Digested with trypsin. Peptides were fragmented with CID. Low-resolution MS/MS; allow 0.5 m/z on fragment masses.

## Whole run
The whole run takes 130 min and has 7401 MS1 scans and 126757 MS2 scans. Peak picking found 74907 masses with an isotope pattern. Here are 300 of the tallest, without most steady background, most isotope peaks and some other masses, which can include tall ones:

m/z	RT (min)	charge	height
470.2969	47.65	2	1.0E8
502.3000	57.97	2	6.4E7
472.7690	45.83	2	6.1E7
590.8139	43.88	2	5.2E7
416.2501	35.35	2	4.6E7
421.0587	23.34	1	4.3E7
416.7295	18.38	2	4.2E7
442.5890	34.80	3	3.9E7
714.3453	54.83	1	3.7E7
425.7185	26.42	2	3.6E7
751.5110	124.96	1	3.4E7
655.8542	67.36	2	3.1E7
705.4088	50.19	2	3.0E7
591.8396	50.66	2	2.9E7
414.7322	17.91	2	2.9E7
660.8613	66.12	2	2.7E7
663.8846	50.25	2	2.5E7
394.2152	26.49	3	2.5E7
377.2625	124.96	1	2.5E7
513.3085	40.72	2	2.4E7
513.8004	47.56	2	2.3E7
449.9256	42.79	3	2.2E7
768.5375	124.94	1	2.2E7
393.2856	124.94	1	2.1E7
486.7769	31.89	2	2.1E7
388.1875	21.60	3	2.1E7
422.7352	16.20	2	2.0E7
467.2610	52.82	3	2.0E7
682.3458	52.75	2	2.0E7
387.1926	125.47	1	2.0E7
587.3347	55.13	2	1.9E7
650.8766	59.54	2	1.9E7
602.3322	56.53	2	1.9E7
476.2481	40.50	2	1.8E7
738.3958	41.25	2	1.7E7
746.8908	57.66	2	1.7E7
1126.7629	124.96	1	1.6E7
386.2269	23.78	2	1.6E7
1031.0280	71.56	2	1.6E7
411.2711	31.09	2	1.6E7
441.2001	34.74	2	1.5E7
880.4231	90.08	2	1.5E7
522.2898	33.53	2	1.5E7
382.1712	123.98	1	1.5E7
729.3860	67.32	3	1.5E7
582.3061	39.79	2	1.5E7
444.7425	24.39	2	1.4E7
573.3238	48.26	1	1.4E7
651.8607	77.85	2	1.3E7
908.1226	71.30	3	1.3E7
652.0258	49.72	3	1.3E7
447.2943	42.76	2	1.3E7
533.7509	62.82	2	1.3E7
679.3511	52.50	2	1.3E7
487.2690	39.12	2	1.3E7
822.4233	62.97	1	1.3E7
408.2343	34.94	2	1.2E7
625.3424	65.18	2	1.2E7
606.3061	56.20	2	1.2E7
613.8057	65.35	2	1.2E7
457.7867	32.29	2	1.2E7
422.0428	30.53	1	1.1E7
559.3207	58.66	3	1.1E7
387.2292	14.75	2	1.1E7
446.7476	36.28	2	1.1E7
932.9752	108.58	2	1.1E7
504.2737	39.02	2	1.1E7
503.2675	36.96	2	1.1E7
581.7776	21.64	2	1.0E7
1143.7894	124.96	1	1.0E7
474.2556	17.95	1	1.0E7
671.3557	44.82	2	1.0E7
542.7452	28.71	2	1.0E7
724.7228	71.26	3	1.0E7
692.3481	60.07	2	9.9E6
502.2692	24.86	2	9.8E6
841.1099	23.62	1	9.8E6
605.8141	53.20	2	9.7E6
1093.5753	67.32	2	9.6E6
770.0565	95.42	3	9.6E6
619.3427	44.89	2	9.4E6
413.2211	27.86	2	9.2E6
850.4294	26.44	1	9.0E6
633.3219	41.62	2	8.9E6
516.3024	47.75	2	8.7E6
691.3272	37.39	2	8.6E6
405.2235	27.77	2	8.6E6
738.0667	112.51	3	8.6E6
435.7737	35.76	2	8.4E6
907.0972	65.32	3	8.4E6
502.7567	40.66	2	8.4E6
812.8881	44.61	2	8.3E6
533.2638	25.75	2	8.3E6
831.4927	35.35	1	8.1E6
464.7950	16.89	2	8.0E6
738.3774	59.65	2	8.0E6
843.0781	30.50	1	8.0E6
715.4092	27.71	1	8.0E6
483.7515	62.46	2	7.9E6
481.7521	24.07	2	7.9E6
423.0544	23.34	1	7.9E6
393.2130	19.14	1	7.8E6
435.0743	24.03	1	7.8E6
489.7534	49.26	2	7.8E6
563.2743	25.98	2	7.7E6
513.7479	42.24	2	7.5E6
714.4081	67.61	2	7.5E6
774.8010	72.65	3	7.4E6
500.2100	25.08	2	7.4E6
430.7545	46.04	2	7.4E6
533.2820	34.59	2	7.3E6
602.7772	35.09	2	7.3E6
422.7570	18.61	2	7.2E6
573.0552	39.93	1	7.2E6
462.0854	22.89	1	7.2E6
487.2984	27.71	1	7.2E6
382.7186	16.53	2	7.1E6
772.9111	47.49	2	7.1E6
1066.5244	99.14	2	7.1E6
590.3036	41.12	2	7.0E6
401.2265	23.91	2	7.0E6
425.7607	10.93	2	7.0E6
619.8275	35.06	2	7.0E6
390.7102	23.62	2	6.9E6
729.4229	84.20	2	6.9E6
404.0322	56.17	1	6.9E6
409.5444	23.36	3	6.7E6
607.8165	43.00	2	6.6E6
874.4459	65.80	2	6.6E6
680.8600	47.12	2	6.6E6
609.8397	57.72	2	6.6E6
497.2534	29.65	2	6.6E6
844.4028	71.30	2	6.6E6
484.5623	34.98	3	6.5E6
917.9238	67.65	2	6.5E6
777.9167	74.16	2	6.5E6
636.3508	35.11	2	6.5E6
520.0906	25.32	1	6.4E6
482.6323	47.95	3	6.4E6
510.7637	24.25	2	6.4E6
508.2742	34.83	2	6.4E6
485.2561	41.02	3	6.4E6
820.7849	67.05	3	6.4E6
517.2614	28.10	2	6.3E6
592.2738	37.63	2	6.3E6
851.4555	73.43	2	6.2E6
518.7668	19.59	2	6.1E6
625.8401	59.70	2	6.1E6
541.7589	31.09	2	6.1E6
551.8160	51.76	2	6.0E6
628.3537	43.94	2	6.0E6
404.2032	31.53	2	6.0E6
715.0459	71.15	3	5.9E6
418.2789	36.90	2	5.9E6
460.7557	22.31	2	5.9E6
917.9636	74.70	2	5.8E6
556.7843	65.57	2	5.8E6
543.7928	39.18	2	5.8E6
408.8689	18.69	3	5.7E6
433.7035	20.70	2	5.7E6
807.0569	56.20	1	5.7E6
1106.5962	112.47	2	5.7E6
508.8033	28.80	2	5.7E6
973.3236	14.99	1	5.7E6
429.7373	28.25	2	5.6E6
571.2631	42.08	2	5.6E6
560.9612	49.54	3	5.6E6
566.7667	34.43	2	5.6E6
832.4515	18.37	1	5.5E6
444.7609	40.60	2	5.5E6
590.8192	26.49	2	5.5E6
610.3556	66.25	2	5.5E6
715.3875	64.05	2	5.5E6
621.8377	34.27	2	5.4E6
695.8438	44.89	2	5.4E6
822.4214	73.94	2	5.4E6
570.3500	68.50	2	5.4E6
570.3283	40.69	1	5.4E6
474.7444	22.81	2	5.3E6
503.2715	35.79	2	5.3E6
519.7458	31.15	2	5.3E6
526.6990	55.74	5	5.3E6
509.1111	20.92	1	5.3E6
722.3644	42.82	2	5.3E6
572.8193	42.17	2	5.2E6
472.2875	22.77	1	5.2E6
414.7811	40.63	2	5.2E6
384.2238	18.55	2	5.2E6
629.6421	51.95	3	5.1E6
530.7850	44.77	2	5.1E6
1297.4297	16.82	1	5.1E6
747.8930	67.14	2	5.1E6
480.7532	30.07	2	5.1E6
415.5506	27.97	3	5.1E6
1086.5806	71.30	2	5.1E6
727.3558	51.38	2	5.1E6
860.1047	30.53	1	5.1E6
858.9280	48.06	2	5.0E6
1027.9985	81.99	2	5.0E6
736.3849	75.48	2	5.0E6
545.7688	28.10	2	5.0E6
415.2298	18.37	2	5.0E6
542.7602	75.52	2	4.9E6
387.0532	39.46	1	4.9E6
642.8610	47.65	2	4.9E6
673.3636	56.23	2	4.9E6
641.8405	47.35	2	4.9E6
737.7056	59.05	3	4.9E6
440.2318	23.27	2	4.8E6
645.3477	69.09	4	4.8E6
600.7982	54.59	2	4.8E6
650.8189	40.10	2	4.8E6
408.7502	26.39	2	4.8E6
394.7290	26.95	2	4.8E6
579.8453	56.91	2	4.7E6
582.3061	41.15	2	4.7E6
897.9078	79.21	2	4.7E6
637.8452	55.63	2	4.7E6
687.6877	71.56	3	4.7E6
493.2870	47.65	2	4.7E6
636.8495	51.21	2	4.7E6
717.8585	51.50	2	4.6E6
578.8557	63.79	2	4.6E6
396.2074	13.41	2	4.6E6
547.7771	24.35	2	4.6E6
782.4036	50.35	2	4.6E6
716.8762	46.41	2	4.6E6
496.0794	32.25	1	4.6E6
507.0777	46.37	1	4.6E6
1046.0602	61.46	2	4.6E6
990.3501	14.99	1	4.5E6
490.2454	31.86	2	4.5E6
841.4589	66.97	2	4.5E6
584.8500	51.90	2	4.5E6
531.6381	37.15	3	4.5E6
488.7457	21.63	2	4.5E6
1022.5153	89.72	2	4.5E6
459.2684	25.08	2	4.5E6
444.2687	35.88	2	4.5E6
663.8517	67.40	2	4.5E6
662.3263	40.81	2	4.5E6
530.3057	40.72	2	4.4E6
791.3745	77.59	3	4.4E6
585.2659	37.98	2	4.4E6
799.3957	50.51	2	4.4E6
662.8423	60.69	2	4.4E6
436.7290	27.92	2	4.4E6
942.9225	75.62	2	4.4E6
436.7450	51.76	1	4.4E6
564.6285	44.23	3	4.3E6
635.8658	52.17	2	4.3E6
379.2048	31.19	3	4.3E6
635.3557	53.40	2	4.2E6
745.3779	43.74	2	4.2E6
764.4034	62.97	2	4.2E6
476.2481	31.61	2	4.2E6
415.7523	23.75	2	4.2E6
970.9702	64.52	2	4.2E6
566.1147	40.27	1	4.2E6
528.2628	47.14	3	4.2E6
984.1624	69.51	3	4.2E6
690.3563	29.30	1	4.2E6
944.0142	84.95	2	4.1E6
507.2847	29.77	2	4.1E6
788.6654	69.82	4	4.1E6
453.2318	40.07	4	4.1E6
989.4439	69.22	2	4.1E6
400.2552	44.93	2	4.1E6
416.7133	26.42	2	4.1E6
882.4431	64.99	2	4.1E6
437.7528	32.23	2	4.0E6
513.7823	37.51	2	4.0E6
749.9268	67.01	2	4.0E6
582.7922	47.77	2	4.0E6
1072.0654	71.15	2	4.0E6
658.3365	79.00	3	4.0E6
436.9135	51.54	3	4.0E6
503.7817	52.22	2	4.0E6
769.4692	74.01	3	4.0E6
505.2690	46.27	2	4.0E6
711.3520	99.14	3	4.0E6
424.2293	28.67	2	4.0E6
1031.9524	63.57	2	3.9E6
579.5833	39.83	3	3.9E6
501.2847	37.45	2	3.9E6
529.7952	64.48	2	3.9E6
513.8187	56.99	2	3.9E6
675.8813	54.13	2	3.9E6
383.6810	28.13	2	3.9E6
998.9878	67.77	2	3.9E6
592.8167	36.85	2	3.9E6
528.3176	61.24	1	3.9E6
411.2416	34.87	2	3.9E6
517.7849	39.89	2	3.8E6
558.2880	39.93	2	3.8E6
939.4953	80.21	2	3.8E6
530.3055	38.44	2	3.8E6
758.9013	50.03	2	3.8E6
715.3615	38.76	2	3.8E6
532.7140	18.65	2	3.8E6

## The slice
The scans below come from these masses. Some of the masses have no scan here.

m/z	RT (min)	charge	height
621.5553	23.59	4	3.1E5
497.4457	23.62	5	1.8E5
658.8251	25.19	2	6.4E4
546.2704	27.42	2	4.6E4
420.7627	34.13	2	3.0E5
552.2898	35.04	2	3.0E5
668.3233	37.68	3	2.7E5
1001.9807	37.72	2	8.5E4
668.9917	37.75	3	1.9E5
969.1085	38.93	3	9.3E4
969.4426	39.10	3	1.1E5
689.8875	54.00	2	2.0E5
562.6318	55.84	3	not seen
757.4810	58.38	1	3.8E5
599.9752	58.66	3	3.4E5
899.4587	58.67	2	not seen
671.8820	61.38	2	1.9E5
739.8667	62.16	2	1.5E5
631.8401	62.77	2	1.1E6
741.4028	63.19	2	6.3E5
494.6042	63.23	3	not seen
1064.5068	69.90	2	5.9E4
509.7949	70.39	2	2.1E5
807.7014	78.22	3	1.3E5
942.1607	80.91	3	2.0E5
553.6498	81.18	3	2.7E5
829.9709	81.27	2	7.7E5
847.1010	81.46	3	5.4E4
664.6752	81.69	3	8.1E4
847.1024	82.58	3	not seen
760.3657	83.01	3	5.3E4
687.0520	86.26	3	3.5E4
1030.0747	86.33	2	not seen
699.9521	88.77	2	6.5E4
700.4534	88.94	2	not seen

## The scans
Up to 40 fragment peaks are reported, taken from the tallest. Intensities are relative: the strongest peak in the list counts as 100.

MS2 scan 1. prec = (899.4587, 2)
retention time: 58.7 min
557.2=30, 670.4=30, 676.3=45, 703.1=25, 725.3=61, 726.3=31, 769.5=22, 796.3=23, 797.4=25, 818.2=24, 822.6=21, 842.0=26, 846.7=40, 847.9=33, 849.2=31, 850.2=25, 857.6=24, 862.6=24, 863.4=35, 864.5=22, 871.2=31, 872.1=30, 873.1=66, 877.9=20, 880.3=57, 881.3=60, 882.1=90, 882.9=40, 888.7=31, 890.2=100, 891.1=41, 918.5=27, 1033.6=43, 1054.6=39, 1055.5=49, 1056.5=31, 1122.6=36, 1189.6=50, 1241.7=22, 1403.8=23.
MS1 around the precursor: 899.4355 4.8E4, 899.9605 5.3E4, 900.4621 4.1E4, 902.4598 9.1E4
Fragment annotation:
m/z 676.3: y5+
m/z 918.5: y7+ +LE
m/z 1033.6: y8+ +D
m/z 1189.6: y10+ +GV
m/z 1403.8: y12+ +TL
m/z 1122.6: b11+
m/z 890.2: precursor-H2O++
ID: HAADTLGVDLEPLYQR
Confidence: strong

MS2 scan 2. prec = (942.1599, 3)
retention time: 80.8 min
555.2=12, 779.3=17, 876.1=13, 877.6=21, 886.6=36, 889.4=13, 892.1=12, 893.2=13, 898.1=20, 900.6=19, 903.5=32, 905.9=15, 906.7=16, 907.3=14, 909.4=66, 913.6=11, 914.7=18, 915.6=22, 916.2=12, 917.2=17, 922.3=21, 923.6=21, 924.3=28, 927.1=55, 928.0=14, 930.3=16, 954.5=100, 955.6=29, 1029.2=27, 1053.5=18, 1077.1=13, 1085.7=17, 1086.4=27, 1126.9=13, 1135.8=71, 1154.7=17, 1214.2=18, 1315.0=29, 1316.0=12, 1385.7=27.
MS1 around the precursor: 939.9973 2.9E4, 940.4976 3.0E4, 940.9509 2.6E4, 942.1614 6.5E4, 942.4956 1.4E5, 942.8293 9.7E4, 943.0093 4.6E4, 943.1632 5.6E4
Fragment annotation:
m/z 954.5: y9+
m/z 1053.5: y10+ +V
m/z 1154.7: y11+ +T
m/z 898.1: y17++
m/z 1029.2: y19++ +YV
m/z 1086.4: y20++ +N
m/z 1135.8: y21++ +V
m/z 1315.0: y25++
m/z 909.4: y26+++ +P
m/z 555.2: b6+
m/z 886.6: b17++
m/z 877.6: b17-H2O++
m/z 927.1: b18-H2O++
m/z 955.6: y9+ M+1
ID: VPSDGVVNYVAGDLFHTVPPAQAVMLK
Confidence: strong

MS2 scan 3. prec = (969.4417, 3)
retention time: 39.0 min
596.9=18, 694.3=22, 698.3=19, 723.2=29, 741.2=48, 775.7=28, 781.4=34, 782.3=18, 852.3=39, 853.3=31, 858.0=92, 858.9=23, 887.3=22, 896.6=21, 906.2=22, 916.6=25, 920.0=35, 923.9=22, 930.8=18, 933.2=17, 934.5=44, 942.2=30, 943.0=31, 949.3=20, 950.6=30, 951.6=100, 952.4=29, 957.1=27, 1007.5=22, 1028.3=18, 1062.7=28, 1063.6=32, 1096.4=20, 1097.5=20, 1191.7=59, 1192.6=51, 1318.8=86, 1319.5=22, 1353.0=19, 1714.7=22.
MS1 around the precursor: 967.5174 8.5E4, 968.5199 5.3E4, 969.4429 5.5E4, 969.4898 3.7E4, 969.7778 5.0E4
Fragment annotation:
m/z 694.3: y7+
m/z 781.4: y8+ +S
m/z 852.3: y9+ +A
m/z 1096.4: y11+ +ED
m/z 1714.7: y17+
m/z 858.0: y17++
m/z 1318.8: y26++
m/z 934.5: b9+
m/z 1191.7: b11+ +QE
m/z 916.6: b9-H2O+
m/z 896.6: b17-H2O++
m/z 1097.5: b21-H2O++
m/z 1062.7: b10+ or y21-H2O++
m/z 1192.6: b11+ M+1
ID: LRPGQPDAVQEPSTSDMEDASTSSSGQK via the M+1 peak
Confidence: strong

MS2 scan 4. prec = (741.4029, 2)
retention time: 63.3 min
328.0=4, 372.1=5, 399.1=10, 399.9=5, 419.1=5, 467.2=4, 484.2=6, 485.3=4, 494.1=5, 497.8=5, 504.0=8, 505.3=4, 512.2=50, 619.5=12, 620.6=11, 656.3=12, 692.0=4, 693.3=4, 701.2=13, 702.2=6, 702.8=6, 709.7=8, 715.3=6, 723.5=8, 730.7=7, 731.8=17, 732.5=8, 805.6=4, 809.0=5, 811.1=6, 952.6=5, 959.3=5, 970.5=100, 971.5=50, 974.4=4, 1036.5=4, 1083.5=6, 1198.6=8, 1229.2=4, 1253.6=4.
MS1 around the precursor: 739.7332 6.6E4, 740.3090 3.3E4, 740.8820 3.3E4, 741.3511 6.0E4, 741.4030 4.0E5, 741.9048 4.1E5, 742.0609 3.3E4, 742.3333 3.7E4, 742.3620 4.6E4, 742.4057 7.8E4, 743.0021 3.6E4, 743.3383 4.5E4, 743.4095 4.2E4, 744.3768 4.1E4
Fragment annotation:
m/z 701.2: y5+
m/z 970.5: y8+ +PTA
m/z 1083.5: y9+ +I
m/z 1198.6: y10+ +D
m/z 656.3: y11++ +L
m/z 692.0: y12++ +A
m/z 399.1: b4+
m/z 512.2: b5+ +I
m/z 419.1: y3-H2O+
m/z 494.1: b5-H2O+
m/z 693.3: b7-NH3+
m/z 484.2: a5+
m/z 702.2: y5+ M+1
m/z 971.5: y8+ M+1
ID: VALDIPTATYYVR
Confidence: very strong

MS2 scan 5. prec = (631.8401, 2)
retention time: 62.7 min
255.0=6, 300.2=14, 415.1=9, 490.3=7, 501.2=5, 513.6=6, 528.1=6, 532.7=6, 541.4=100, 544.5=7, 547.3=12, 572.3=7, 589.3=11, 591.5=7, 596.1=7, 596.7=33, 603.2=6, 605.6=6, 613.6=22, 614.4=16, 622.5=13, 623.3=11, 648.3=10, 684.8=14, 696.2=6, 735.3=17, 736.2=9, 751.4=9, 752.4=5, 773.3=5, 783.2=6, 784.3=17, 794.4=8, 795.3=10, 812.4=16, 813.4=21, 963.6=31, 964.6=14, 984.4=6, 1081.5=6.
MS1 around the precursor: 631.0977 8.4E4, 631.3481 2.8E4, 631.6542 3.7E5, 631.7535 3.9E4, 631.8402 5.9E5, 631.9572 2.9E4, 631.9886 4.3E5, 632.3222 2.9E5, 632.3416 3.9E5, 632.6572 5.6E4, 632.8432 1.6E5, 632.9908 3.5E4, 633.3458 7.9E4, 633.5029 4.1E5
Fragment annotation:
m/z 490.3: y4+
m/z 547.3: y5+ +G
m/z 648.3: y6+ +T
m/z 735.3: y7+ +S
m/z 963.6: y9+ +DL
m/z 300.2: b2+ +LW
m/z 415.1: b3+ +D
m/z 528.1: b4+ +L
m/z 773.3: b7+ +STG
m/z 736.2: y7+ M+1
m/z 964.6: y9+ M+1
ID: LWDLSTGLTTR
Confidence: very strong

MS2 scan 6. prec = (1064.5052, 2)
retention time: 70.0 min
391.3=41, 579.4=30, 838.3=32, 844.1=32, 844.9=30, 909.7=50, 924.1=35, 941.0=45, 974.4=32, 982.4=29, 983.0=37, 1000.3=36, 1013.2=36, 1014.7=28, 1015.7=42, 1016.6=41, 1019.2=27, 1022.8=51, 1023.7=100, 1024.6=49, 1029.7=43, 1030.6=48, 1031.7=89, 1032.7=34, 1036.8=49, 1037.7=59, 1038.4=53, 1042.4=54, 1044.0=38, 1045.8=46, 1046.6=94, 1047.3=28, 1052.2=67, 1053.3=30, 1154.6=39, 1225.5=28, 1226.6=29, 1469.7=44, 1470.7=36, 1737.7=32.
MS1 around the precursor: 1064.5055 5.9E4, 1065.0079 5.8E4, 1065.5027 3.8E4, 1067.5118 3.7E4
Fragment annotation:
m/z 391.3: y3+ +PFK
m/z 1154.6: y10+
m/z 1225.5: y11+ +A
m/z 1469.7: y13+ +DE
m/z 974.4: b10+
m/z 1737.7: b17+
m/z 1047.3: a11+
m/z 1470.7: y13+ M+1
ID: GLSTSNVDEATSDAEFLPFK
Confidence: strong

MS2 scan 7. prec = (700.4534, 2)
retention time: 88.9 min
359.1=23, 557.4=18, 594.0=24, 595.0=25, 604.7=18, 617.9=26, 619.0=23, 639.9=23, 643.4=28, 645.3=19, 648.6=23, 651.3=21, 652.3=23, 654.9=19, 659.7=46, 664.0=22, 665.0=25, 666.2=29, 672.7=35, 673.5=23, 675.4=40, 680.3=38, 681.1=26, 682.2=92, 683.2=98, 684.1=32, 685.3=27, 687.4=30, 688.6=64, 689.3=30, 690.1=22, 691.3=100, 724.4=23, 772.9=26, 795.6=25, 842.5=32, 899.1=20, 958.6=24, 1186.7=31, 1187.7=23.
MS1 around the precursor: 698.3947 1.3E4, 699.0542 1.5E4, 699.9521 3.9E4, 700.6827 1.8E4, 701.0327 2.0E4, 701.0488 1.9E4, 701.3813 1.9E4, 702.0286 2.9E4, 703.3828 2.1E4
Fragment annotation:
m/z 359.1: y3+ +LVK
m/z 682.2: y6+ +PLI
m/z 795.6: y7+ +I
m/z 958.6: y8+ +Y
m/z 1186.7: y10+ +LD
m/z 594.0: y10++
m/z 643.4: y11++ +V
m/z 691.3: precursor-H2O++
m/z 1187.7: y10+ M+1
ID: LVLDYIPLILVK via the M+1 peak
Confidence: very strong

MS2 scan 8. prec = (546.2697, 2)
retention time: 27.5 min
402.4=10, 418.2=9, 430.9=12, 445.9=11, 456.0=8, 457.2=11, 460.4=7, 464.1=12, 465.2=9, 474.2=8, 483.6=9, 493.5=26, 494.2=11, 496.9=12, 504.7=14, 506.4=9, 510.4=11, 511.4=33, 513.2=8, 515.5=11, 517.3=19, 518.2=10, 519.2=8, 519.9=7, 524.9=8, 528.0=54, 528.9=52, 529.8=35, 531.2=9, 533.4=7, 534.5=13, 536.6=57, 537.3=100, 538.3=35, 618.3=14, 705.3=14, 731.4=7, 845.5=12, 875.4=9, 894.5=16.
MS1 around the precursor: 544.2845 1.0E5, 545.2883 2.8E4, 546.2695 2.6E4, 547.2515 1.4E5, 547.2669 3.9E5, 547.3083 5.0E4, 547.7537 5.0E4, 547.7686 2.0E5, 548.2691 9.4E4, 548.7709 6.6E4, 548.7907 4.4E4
Fragment annotation:
m/z 418.2: y3+ +ENR
m/z 517.3: y4+ +V
m/z 618.3: y5+ +T
m/z 731.4: y6+ +L
m/z 875.4: y8+ +SG
m/z 474.2: b5+
m/z 537.3: precursor-H2O++
ID: DTSGLTVENR
Confidence: strong

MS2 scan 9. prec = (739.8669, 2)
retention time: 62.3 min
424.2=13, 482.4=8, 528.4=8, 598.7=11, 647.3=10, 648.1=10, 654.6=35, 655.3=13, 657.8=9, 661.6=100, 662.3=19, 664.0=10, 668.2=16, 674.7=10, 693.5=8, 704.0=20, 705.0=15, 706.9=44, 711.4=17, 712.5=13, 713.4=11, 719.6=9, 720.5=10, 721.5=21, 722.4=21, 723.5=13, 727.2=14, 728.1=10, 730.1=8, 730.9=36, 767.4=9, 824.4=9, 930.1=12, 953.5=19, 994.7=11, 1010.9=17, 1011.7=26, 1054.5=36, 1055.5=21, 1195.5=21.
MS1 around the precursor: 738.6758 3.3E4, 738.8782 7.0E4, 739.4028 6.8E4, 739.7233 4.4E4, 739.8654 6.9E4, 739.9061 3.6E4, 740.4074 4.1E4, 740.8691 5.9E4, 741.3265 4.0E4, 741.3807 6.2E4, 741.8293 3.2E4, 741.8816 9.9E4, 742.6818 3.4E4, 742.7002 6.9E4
Fragment annotation:
m/z 482.4: y4+
m/z 668.2: y6+ +DA
m/z 767.4: y7+ +V
m/z 953.5: y8+ +W
m/z 1195.5: y11+ +GGQ
m/z 654.6: y12++ +I
m/z 711.4: y13++ +L
m/z 730.9: precursor-H2O++
ID: GLIGGQWVDAYDGK
Confidence: very strong

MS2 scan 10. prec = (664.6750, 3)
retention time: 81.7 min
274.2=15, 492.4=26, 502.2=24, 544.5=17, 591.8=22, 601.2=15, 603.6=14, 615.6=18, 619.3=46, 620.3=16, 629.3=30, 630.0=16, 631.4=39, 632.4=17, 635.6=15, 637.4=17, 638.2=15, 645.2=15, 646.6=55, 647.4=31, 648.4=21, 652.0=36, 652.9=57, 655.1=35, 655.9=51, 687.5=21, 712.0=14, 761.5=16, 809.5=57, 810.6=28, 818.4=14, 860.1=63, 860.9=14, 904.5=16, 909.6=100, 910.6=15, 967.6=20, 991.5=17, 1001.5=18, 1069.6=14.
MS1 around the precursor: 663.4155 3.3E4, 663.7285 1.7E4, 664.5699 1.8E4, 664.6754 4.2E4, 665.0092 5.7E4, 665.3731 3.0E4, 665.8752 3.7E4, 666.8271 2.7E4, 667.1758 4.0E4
Fragment annotation:
m/z 274.2: y2+ +VR
m/z 631.4: y5+ +EEV
m/z 904.5: y7+ +C(cam)L
m/z 991.5: y8+ +S
m/z 603.6: y10++ +TI
m/z 687.5: y12++ +PA
m/z 818.4: y14++ +YV
m/z 619.3: b5+
m/z 1001.5: b9+
m/z 860.1: b15++
m/z 909.6: b16++ +V
m/z 809.5: y14-H2O++
m/z 601.2: b5-H2O+
m/z 492.4: b9-H2O++
m/z 502.2: y4+ or b4-H2O+
m/z 620.3: b5+ M+1
m/z 632.4: y5+ M+1
ID: QLDYVPATISC(cam)LEEVVR
Confidence: very strong

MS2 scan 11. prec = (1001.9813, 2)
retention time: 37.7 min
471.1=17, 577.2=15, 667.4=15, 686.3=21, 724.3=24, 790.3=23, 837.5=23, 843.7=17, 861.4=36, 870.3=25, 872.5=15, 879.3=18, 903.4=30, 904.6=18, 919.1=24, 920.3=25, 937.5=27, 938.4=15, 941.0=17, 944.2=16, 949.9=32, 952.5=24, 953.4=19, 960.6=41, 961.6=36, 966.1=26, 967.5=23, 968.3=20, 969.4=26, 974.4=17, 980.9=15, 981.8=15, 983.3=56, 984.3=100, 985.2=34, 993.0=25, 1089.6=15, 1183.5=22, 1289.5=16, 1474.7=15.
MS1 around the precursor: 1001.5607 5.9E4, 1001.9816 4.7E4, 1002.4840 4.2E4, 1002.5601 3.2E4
Fragment annotation:
m/z 577.2: y5+
m/z 790.3: y8+ +AAA
m/z 861.4: y9+ +A
m/z 960.6: y10+ +V
m/z 1089.6: y11+ +E
m/z 1289.5: y13+ +EA
m/z 1474.7: y15+ +GQ
m/z 686.3: a7+
m/z 993.0: precursor-H2O++
ID: KEAAEGQEAEVAAAATEEAK
Confidence: very strong

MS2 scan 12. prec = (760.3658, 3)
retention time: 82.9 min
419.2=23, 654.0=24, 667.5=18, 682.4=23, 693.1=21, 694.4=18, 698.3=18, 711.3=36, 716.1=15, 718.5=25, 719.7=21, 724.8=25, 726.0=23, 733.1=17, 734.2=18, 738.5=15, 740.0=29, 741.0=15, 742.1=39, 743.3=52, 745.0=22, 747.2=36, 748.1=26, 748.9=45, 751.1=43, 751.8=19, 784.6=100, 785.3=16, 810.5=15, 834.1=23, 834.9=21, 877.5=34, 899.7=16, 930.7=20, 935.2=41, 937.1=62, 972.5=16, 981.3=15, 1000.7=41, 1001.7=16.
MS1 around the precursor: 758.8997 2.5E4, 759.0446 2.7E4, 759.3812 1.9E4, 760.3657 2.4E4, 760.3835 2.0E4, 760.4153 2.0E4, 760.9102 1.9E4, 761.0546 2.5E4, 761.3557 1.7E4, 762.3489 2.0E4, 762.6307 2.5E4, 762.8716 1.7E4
Fragment annotation:
m/z 698.3: y13++
m/z 784.6: y15++ +GD
m/z 834.1: y16++ +V
m/z 877.5: y17++ +S
m/z 935.2: y18++ +D
m/z 1000.7: y19++ +M
m/z 667.5: y19+++
m/z 711.3: b6+
ID: DYMDSVGDSLDLVPIAAFHGR via the M+1 peak
Confidence: strong

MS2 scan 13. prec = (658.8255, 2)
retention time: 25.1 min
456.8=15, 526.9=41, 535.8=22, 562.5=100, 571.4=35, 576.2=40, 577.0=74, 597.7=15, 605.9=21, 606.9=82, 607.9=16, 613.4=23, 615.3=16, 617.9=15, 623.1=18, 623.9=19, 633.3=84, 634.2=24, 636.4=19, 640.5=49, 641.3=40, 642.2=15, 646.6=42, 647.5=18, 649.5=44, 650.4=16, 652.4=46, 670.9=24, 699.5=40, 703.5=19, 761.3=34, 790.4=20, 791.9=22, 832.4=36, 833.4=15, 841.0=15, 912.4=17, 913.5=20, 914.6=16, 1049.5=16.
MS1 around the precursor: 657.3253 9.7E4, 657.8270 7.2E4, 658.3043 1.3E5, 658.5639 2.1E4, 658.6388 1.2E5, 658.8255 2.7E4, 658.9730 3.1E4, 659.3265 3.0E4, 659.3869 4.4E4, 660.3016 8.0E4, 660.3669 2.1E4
Fragment annotation:
m/z 562.5: y5+
m/z 790.4: y7+ +EV
m/z 1049.5: y10+ +TSA
m/z 649.5: precursor-H2O++
ID: APVTSAEVSQDGR
Confidence: strong

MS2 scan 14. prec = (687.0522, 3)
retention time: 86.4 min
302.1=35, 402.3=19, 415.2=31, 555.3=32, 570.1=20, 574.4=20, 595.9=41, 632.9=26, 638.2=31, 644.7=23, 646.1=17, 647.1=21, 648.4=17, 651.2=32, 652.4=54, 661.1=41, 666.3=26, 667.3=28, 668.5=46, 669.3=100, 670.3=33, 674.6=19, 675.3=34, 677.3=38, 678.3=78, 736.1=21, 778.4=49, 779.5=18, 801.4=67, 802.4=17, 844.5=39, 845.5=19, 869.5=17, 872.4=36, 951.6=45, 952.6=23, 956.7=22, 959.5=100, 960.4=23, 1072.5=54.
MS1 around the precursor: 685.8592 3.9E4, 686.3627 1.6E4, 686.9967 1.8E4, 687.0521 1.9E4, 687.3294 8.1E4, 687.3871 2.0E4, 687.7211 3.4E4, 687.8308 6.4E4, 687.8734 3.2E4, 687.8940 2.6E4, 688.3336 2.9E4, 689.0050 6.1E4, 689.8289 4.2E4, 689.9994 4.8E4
Fragment annotation:
m/z 574.4: y5+
m/z 778.4: y7+ +GF
m/z 595.9: y11++
m/z 652.4: y12++ +L
m/z 570.1: b6+
m/z 669.3: b7+ +V
m/z 869.5: b9+ +SL
m/z 661.1: b14-H2O++
m/z 670.3: b7+ M+1
m/z 779.5: y7+ M+1
ID: LASNALVSLPDTVGFLSNLK
Confidence: strong

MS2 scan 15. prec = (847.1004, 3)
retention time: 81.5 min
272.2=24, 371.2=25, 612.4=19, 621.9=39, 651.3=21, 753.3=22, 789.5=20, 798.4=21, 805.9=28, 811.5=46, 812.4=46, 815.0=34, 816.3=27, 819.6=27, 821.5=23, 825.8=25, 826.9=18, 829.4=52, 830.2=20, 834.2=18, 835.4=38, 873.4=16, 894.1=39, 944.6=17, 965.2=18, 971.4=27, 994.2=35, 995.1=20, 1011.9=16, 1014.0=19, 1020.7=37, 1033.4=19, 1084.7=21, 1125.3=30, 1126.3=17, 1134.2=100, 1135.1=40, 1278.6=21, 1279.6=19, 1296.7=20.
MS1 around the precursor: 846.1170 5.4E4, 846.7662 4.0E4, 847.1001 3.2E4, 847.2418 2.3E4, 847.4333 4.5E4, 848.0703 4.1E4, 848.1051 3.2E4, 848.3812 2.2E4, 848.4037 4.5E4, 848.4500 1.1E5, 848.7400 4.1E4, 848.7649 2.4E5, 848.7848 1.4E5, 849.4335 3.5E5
Fragment annotation:
m/z 272.2: y2+ +PR
m/z 371.2: y3+ +V
m/z 612.4: y5+ +LQ
m/z 621.9: y10++
m/z 815.0: y14++
m/z 894.1: y16++ +GT
m/z 944.6: y17++ +T
m/z 994.2: y18++ +V
m/z 651.3: b6+
m/z 1296.7: b13+
m/z 835.4: b16++ +PEF
m/z 1020.7: b19++ +EQL
m/z 1084.7: b20++ +Q
m/z 1134.2: b21++ +V
m/z 805.9: y14-H2O++
m/z 1278.6: b13-H2O+
m/z 1125.3: b21-H2O++
m/z 1279.6: b13-H2O+ M+1
ID: AFYGLVTGTEGSLPEFEQLQVPR via the M+1 peak
Confidence: weak
Also possible: AFYGIVTGTEGSLPEFEQLQVPR via the M+1 peak - weak
Leucine and isoleucine cannot be told apart here.

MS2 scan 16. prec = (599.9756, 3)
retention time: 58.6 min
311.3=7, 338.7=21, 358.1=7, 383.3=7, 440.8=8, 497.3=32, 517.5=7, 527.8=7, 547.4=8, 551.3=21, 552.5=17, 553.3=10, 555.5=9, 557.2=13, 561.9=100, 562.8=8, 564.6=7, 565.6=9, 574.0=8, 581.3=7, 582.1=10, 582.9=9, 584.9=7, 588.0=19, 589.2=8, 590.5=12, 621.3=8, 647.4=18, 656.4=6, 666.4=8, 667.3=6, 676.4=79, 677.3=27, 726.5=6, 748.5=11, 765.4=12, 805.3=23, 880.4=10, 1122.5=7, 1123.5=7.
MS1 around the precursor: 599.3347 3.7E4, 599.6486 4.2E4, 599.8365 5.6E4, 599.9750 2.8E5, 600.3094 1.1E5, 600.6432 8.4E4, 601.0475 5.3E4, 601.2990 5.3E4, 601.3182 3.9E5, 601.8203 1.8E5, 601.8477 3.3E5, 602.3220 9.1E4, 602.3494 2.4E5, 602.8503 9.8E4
Fragment annotation:
m/z 676.4: y5+
m/z 338.7: y5++
m/z 805.3: y6+ +E
m/z 517.5: y8++ +DL
m/z 666.4: b7+
m/z 765.4: b8+ +V
m/z 383.3: b8++
m/z 880.4: b9+ +D
m/z 440.8: b9++
m/z 497.3: b10++ +L
m/z 1122.5: b11+ +E
m/z 561.9: b11++
m/z 748.5: b14++ +PLY
m/z 581.3: a6+
m/z 677.3: y5+ M+1
ID: HAADTLGVDLEPLYQR
Confidence: strong

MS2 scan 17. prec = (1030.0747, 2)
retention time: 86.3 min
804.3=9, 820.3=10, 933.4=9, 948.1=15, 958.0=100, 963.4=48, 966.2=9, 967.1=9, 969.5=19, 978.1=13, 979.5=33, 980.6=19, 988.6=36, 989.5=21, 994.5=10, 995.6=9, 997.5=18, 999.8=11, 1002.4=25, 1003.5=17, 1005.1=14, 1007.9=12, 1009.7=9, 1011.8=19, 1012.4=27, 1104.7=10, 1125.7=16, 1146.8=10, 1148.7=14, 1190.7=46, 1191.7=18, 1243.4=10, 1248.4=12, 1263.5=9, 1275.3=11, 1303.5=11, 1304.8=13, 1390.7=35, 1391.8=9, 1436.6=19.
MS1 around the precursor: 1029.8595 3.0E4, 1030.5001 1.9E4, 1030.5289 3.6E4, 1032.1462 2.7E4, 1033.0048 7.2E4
Fragment annotation:
m/z 1190.7: y11+
m/z 1303.5: y12+ +L
m/z 1390.7: y13+ +S
m/z 1191.7: y11+ M+1
m/z 1391.8: y13+ M+1
ID: LASNALVSLPDTVGFLSNLK
Confidence: strong

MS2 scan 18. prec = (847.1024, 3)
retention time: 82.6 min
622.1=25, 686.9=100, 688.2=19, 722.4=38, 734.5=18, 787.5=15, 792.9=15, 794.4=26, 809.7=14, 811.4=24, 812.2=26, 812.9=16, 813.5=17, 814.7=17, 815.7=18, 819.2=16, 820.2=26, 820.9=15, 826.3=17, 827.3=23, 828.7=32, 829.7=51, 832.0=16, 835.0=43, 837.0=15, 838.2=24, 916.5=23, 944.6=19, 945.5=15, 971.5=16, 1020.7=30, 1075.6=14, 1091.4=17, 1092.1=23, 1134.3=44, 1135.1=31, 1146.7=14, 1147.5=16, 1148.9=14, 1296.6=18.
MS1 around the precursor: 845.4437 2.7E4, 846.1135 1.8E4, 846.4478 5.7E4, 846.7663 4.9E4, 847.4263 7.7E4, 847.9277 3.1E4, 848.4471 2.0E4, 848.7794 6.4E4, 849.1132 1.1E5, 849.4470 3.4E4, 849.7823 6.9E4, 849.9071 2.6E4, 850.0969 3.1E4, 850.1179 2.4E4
Fragment annotation:
m/z 622.1: y10++
m/z 944.6: y17++
m/z 1296.6: b13+
m/z 1020.7: b19++
m/z 1134.3: b21++ +QV
m/z 734.5: b7-H2O+
m/z 1075.6: b20-H2O++
ID: AFYGLVTGTEGSLPEFEQLQVPR via the M+1 peak
Confidence: very weak
Also possible: AFYGIVTGTEGSLPEFEQLQVPR via the M+1 peak - very weak
Leucine and isoleucine cannot be told apart here.

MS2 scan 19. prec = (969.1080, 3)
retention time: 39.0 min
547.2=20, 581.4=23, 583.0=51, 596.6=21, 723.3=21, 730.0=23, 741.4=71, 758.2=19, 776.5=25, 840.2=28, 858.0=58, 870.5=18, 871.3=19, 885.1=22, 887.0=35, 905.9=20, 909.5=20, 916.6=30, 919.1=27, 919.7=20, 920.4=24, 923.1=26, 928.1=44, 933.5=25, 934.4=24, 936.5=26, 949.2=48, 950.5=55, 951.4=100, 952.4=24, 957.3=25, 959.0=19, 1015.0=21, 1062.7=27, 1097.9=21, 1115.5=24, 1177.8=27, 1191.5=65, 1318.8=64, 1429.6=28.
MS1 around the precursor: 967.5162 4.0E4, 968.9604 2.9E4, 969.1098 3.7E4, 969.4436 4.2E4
Fragment annotation:
m/z 1429.6: y14+
m/z 858.0: y17++ +PST
m/z 1177.8: y23++
m/z 1318.8: y26++ +PGQ
m/z 1191.5: b11+
m/z 596.6: b11++
m/z 840.2: b16++
m/z 905.9: b17++ +M
m/z 916.6: b9-H2O+
m/z 730.0: b14-H2O++
ID: LRPGQPDAVQEPSTSDMEDASTSSSGQK
Confidence: strong

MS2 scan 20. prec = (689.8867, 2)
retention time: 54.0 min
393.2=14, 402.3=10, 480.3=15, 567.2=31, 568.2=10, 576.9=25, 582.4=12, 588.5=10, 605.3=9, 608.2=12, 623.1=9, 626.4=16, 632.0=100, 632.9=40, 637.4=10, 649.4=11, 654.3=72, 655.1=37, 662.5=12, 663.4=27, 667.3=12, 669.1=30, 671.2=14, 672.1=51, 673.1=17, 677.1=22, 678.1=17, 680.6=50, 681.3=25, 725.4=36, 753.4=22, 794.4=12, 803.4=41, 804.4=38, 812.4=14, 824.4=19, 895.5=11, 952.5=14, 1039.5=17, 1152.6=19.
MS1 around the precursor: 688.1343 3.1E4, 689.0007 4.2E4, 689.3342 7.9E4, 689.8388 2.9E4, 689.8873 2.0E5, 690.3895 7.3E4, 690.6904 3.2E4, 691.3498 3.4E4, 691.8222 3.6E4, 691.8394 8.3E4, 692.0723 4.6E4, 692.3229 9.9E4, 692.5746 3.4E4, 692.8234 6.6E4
Fragment annotation:
m/z 393.2: y3+ +FAR
m/z 480.3: y4+ +S
m/z 567.2: y5+ +S
m/z 654.3: y6+ +S
m/z 753.4: y7+ +V
m/z 824.4: y8+ +A
m/z 895.5: y9+ +A
m/z 952.5: y10+ +G
m/z 1039.5: y11+ +S
m/z 1152.6: y12+ +L
m/z 576.9: y12++
m/z 626.4: b7+
m/z 725.4: b8+ +V
m/z 812.4: b9+ +S
m/z 637.4: y6-NH3+
m/z 794.4: b9-H2O+
m/z 680.6: precursor-H2O++
m/z 568.2: y5+ M+1
m/z 655.1: y6+ M+1
ID: IILSGAAVSSSFAR
Confidence: very strong

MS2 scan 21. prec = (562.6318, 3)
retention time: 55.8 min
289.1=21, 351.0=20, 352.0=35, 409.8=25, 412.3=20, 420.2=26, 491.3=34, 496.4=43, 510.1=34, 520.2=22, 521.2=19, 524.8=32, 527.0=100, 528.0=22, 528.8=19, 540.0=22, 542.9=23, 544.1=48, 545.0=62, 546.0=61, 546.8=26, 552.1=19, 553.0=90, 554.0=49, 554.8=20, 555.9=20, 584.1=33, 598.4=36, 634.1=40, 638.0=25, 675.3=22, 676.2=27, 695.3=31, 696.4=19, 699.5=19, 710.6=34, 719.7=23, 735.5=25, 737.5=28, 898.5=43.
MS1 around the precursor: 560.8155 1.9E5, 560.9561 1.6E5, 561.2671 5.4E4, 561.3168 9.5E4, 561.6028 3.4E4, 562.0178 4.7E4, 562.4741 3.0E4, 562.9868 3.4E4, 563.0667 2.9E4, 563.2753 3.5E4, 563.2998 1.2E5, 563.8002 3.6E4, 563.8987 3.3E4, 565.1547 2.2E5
Fragment annotation:
m/z 289.1: y3+ +GGR
m/z 420.2: y4+ +M
m/z 491.3: y5+ +A
m/z 695.3: y7+ +GF
m/z 412.3: y8++ +Q
m/z 737.5: y14++
m/z 496.4: b9++
m/z 524.8: b10++ +G
m/z 598.4: b11++ +F
m/z 634.1: b12++ +A
m/z 699.5: b13++ +M
ID: VLVDHSIVQGFAMGGR
Confidence: strong

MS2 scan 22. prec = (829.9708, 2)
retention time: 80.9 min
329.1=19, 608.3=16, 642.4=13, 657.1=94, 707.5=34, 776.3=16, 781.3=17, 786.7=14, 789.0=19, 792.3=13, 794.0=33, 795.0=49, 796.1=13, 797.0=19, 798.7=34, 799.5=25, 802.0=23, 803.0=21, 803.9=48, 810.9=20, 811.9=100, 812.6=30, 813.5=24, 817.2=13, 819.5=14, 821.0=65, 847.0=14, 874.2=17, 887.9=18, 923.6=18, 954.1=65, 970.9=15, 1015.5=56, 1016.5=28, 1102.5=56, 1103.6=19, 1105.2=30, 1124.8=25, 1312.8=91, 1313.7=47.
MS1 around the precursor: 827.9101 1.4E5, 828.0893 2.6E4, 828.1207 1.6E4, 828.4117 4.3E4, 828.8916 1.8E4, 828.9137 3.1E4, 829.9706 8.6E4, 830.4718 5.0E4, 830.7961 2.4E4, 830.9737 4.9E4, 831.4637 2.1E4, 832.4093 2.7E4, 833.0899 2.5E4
Fragment annotation:
m/z 1015.5: y9+
m/z 1102.5: y10+ +S
m/z 608.3: y11++ +L
m/z 1312.8: y12+ +P
m/z 657.1: y12++
m/z 707.5: y13++ +T
m/z 786.7: y15++ +GT
m/z 812.6: b9+
m/z 329.1: b4-H2O+
m/z 821.0: precursor-H2O++
m/z 1016.5: y9+ M+1
m/z 1103.6: y10+ M+1
m/z 1313.7: y12+ M+1
ID: SGTTPLSPAIVFILDK
Confidence: strong

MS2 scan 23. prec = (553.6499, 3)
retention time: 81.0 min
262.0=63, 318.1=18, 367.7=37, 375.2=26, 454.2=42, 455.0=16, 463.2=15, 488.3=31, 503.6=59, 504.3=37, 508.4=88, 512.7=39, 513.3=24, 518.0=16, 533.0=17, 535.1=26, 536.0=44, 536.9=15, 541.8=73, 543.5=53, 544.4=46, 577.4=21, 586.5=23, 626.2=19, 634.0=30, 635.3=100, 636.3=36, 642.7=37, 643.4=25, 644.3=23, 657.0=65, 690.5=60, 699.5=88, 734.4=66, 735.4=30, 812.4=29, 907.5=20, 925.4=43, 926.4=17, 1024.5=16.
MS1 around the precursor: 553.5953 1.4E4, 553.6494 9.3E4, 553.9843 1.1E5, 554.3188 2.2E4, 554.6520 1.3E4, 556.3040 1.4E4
Fragment annotation:
m/z 262.0: y2+ +DK
m/z 375.2: y3+ +L
m/z 488.3: y4+ +I
m/z 635.3: y5+ +F
m/z 318.1: y5++
m/z 734.4: y6+ +V
m/z 367.7: y6++
m/z 508.4: y9++ +PAI
m/z 657.0: y12++ +PLS
m/z 812.4: b9+
m/z 925.4: b10+ +I
m/z 463.2: b10++
m/z 1024.5: b11+ +V
m/z 512.7: b11++
m/z 586.5: b12++ +F
m/z 642.7: b13++ +I
m/z 699.5: b14++ +L
m/z 626.2: b7-H2O+
m/z 907.5: b10-H2O+
m/z 454.2: b10-H2O++
m/z 577.4: b12-H2O++
m/z 634.0: b13-H2O++
m/z 690.5: b14-H2O++
m/z 636.3: y5+ M+1
m/z 735.4: y6+ M+1
m/z 926.4: b10+ M+1
ID: SGTTPLSPAIVFILDK
Confidence: very strong

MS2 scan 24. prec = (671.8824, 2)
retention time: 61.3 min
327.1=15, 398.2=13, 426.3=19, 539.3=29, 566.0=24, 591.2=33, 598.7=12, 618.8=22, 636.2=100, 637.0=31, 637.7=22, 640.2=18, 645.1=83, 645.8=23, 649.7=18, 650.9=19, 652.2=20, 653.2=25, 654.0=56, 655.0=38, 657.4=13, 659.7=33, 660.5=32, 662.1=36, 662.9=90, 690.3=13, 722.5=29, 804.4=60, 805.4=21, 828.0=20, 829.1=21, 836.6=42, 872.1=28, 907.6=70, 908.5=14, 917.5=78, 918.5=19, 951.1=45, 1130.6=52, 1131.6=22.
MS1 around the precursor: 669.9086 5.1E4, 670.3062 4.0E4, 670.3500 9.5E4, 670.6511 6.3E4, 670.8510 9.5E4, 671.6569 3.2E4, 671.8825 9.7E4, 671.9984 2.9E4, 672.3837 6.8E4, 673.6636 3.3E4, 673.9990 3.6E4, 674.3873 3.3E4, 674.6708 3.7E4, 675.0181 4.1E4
Fragment annotation:
m/z 591.2: y5+
m/z 690.3: y6+ +V
m/z 804.4: y7+ +N
m/z 917.5: y8+ +L
m/z 1130.6: y10+ +NV
m/z 566.0: y10++
m/z 327.1: b3+ +LVN
m/z 426.3: b4+ +V
m/z 539.3: b5+ +L
m/z 398.2: a4+
m/z 662.9: precursor-H2O++
m/z 805.4: y7+ M+1
m/z 918.5: y8+ M+1
m/z 1131.6: y10+ M+1
ID: LVNVLNVEDLSK
Confidence: very strong

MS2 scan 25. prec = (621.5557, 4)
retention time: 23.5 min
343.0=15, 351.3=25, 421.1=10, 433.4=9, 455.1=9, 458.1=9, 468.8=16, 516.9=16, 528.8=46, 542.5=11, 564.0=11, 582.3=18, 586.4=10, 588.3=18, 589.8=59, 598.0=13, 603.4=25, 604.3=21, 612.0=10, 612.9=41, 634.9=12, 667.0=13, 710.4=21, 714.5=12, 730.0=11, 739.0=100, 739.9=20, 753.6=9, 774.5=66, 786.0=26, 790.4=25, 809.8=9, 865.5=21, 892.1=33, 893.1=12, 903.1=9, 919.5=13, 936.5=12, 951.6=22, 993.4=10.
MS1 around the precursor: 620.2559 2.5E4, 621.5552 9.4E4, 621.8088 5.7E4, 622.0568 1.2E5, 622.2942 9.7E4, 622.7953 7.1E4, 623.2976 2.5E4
Fragment annotation:
m/z 458.1: y4+
m/z 586.4: y5+ +K
m/z 351.3: y6++ +D
m/z 667.0: y12++
m/z 710.4: y13++ +S
m/z 739.0: y14++ +G
m/z 774.5: y15++ +A
m/z 809.8: y16++ +A
m/z 903.1: y18++ +DA
m/z 951.6: y19++ +P
m/z 634.9: y19+++
m/z 753.6: y23+++
m/z 786.0: y24+++ +P
m/z 582.3: b6+
m/z 865.5: b9+ +PDA
m/z 433.4: b9++
m/z 936.5: b10+ +A
m/z 468.8: b10++
m/z 892.1: b19++
m/z 714.5: b22+++ +DKD
m/z 919.5: b10-NH3+
ID: KPSAVVPDAAAGSSGDKEDDKDAPR
Confidence: very strong

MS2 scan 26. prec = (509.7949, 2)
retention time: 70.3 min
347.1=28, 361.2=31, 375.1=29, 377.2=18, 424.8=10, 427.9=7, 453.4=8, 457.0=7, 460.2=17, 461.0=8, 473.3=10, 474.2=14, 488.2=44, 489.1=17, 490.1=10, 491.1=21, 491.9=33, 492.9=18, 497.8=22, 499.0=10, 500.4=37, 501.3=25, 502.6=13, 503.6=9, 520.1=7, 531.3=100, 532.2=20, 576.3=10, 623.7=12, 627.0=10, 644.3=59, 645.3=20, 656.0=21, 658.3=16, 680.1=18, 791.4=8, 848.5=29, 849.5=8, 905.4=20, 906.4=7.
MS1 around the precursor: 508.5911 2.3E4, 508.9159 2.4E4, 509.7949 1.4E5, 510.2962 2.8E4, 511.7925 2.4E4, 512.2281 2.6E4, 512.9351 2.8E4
Fragment annotation:
m/z 361.2: y2+ +WR
m/z 474.2: y3+ +I
m/z 531.3: y4+ +G
m/z 644.3: y5+ +L
m/z 791.4: y6+ +F
m/z 848.5: y7+ +G
m/z 424.8: y7++
m/z 905.4: y8+ +G
m/z 453.4: y8++
m/z 375.1: b4+
m/z 488.2: b5+ +L
m/z 658.3: b7+ +GI
m/z 347.1: a4+
m/z 500.4: precursor-H2O++
m/z 489.1: b5+ M+1
m/z 532.2: y4+ M+1
m/z 645.3: y5+ M+1
m/z 849.5: y7+ M+1
m/z 906.4: y8+ M+1
ID: LGGFLGIWR
Confidence: very strong

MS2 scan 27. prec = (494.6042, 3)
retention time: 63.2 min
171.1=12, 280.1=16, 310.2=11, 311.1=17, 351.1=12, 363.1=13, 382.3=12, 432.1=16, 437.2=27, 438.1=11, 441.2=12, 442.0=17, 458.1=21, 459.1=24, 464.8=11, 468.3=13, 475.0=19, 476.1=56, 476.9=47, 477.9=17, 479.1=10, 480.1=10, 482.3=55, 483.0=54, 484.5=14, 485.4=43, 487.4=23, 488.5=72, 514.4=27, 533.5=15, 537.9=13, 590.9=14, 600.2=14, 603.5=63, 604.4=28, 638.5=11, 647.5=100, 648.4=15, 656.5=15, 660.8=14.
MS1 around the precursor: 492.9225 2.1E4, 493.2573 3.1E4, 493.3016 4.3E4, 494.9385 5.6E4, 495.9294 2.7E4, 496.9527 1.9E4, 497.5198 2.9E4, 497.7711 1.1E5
Fragment annotation:
m/z 600.2: y4+
m/z 656.5: y11++
m/z 171.1: b2+ +VA
m/z 442.0: b9++
m/z 437.2: y3+ or y7++
ID: VALDIPTATYYVR
Confidence: strong

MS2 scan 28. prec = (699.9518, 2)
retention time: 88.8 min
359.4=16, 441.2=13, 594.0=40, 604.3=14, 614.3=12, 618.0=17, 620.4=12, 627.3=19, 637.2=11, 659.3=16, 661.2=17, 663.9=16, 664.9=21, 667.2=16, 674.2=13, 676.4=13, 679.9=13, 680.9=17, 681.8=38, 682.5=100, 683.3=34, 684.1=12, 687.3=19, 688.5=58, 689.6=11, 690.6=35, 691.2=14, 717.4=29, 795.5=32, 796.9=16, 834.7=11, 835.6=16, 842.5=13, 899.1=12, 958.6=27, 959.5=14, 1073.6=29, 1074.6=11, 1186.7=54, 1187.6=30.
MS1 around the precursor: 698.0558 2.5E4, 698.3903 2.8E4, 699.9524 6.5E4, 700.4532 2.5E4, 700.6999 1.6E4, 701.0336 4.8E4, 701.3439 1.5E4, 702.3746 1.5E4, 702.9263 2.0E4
Fragment annotation:
m/z 359.4: y3+ +LVK
m/z 682.5: y6+ +PLI
m/z 795.5: y7+ +I
m/z 958.6: y8+ +Y
m/z 1073.6: y9+ +D
m/z 1186.7: y10+ +L
m/z 594.0: y10++
m/z 441.2: b4+
m/z 604.3: b5+ +Y
m/z 717.4: b6+ +I
m/z 690.6: precursor-H2O++
m/z 959.5: y8+ M+1
m/z 1074.6: y9+ M+1
m/z 1187.6: y10+ M+1
ID: LVLDYIPLILVK
Confidence: very strong

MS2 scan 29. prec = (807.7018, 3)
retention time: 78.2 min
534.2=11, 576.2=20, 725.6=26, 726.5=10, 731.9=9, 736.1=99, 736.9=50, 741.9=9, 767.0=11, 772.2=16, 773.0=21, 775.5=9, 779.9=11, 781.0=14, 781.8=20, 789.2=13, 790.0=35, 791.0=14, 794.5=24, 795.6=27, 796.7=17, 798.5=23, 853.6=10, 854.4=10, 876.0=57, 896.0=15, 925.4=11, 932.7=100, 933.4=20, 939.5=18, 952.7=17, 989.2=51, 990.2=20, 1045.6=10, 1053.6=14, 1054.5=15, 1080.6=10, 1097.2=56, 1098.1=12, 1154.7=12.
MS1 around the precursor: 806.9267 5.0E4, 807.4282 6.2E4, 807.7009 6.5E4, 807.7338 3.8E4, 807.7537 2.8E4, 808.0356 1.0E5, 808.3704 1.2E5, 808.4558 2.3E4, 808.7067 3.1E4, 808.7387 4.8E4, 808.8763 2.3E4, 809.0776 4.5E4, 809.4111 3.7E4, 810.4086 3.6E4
Fragment annotation:
m/z 939.5: y7+
m/z 1054.5: y8+ +D
m/z 794.5: y12++
m/z 876.0: y13++ +Y
m/z 932.7: y14++ +I
m/z 989.2: y15++ +I
m/z 1053.6: y16++ +E
m/z 1097.2: y17++ +S
m/z 731.9: y17+++
m/z 1154.7: y18++ +D
m/z 741.9: b12++
ID: LDSEIIYDRDFDYDYFGFK
Confidence: very strong

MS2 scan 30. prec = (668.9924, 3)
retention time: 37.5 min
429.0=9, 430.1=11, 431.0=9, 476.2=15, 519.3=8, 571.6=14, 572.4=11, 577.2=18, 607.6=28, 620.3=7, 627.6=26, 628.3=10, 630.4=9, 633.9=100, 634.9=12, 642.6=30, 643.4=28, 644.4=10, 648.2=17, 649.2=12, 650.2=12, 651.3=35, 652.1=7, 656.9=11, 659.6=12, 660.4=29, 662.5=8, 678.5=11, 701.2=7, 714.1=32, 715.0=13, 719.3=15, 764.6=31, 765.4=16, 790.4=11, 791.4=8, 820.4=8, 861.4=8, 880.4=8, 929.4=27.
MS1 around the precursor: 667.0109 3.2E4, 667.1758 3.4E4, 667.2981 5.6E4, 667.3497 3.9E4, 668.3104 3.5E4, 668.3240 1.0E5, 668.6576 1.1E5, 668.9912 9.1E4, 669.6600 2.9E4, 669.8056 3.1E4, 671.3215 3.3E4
Fragment annotation:
m/z 476.2: y4+
m/z 577.2: y5+ +T
m/z 648.2: y6+ +A
m/z 719.3: y7+ +A
m/z 790.4: y8+ +A
m/z 861.4: y9+ +A
m/z 607.6: b12++
m/z 678.5: b14++ +AA
m/z 714.1: b15++ +A
m/z 764.6: b16++ +T
m/z 633.9: b13-H2O++
m/z 662.5: precursor-H2O+++
ID: KEAAEGQEAEVAAAATEEAK via the M+2 peak
Confidence: strong

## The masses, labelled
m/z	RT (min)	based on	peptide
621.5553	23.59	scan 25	KPSAVVPDAAAGSSGDKEDDKDAPR
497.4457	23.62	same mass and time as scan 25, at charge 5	KPSAVVPDAAAGSSGDKEDDKDAPR
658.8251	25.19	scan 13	APVTSAEVSQDGR
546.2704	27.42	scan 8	DTSGLTVENR
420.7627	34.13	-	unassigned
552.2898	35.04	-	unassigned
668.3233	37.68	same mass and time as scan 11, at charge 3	KEAAEGQEAEVAAAATEEAK
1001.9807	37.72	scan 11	KEAAEGQEAEVAAAATEEAK
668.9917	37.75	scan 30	KEAAEGQEAEVAAAATEEAK via the M+2 peak
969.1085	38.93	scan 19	LRPGQPDAVQEPSTSDMEDASTSSSGQK
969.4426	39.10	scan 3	LRPGQPDAVQEPSTSDMEDASTSSSGQK via the M+1 peak
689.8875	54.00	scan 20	IILSGAAVSSSFAR
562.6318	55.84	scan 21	VLVDHSIVQGFAMGGR
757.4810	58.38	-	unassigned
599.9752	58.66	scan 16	HAADTLGVDLEPLYQR
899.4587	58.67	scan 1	HAADTLGVDLEPLYQR
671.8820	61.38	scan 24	LVNVLNVEDLSK
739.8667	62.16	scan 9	GLIGGQWVDAYDGK
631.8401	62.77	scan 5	LWDLSTGLTTR
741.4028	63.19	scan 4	VALDIPTATYYVR
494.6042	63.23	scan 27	VALDIPTATYYVR
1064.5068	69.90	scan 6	GLSTSNVDEATSDAEFLPFK
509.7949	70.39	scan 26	LGGFLGIWR
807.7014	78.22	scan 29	LDSEIIYDRDFDYDYFGFK
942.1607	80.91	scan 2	VPSDGVVNYVAGDLFHTVPPAQAVMLK
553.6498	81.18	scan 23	SGTTPLSPAIVFILDK
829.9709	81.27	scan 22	SGTTPLSPAIVFILDK
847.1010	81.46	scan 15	AFYGLVTGTEGSLPEFEQLQVPR via the M+1 peak (I or L uncertain)
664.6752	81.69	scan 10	QLDYVPATISC(cam)LEEVVR
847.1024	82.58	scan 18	AFYGLVTGTEGSLPEFEQLQVPR via the M+1 peak (only a guess)
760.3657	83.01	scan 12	DYMDSVGDSLDLVPIAAFHGR via the M+1 peak
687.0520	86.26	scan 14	LASNALVSLPDTVGFLSNLK
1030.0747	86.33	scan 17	LASNALVSLPDTVGFLSNLK
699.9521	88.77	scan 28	LVLDYIPLILVK
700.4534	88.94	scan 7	LVLDYIPLILVK via the M+1 peak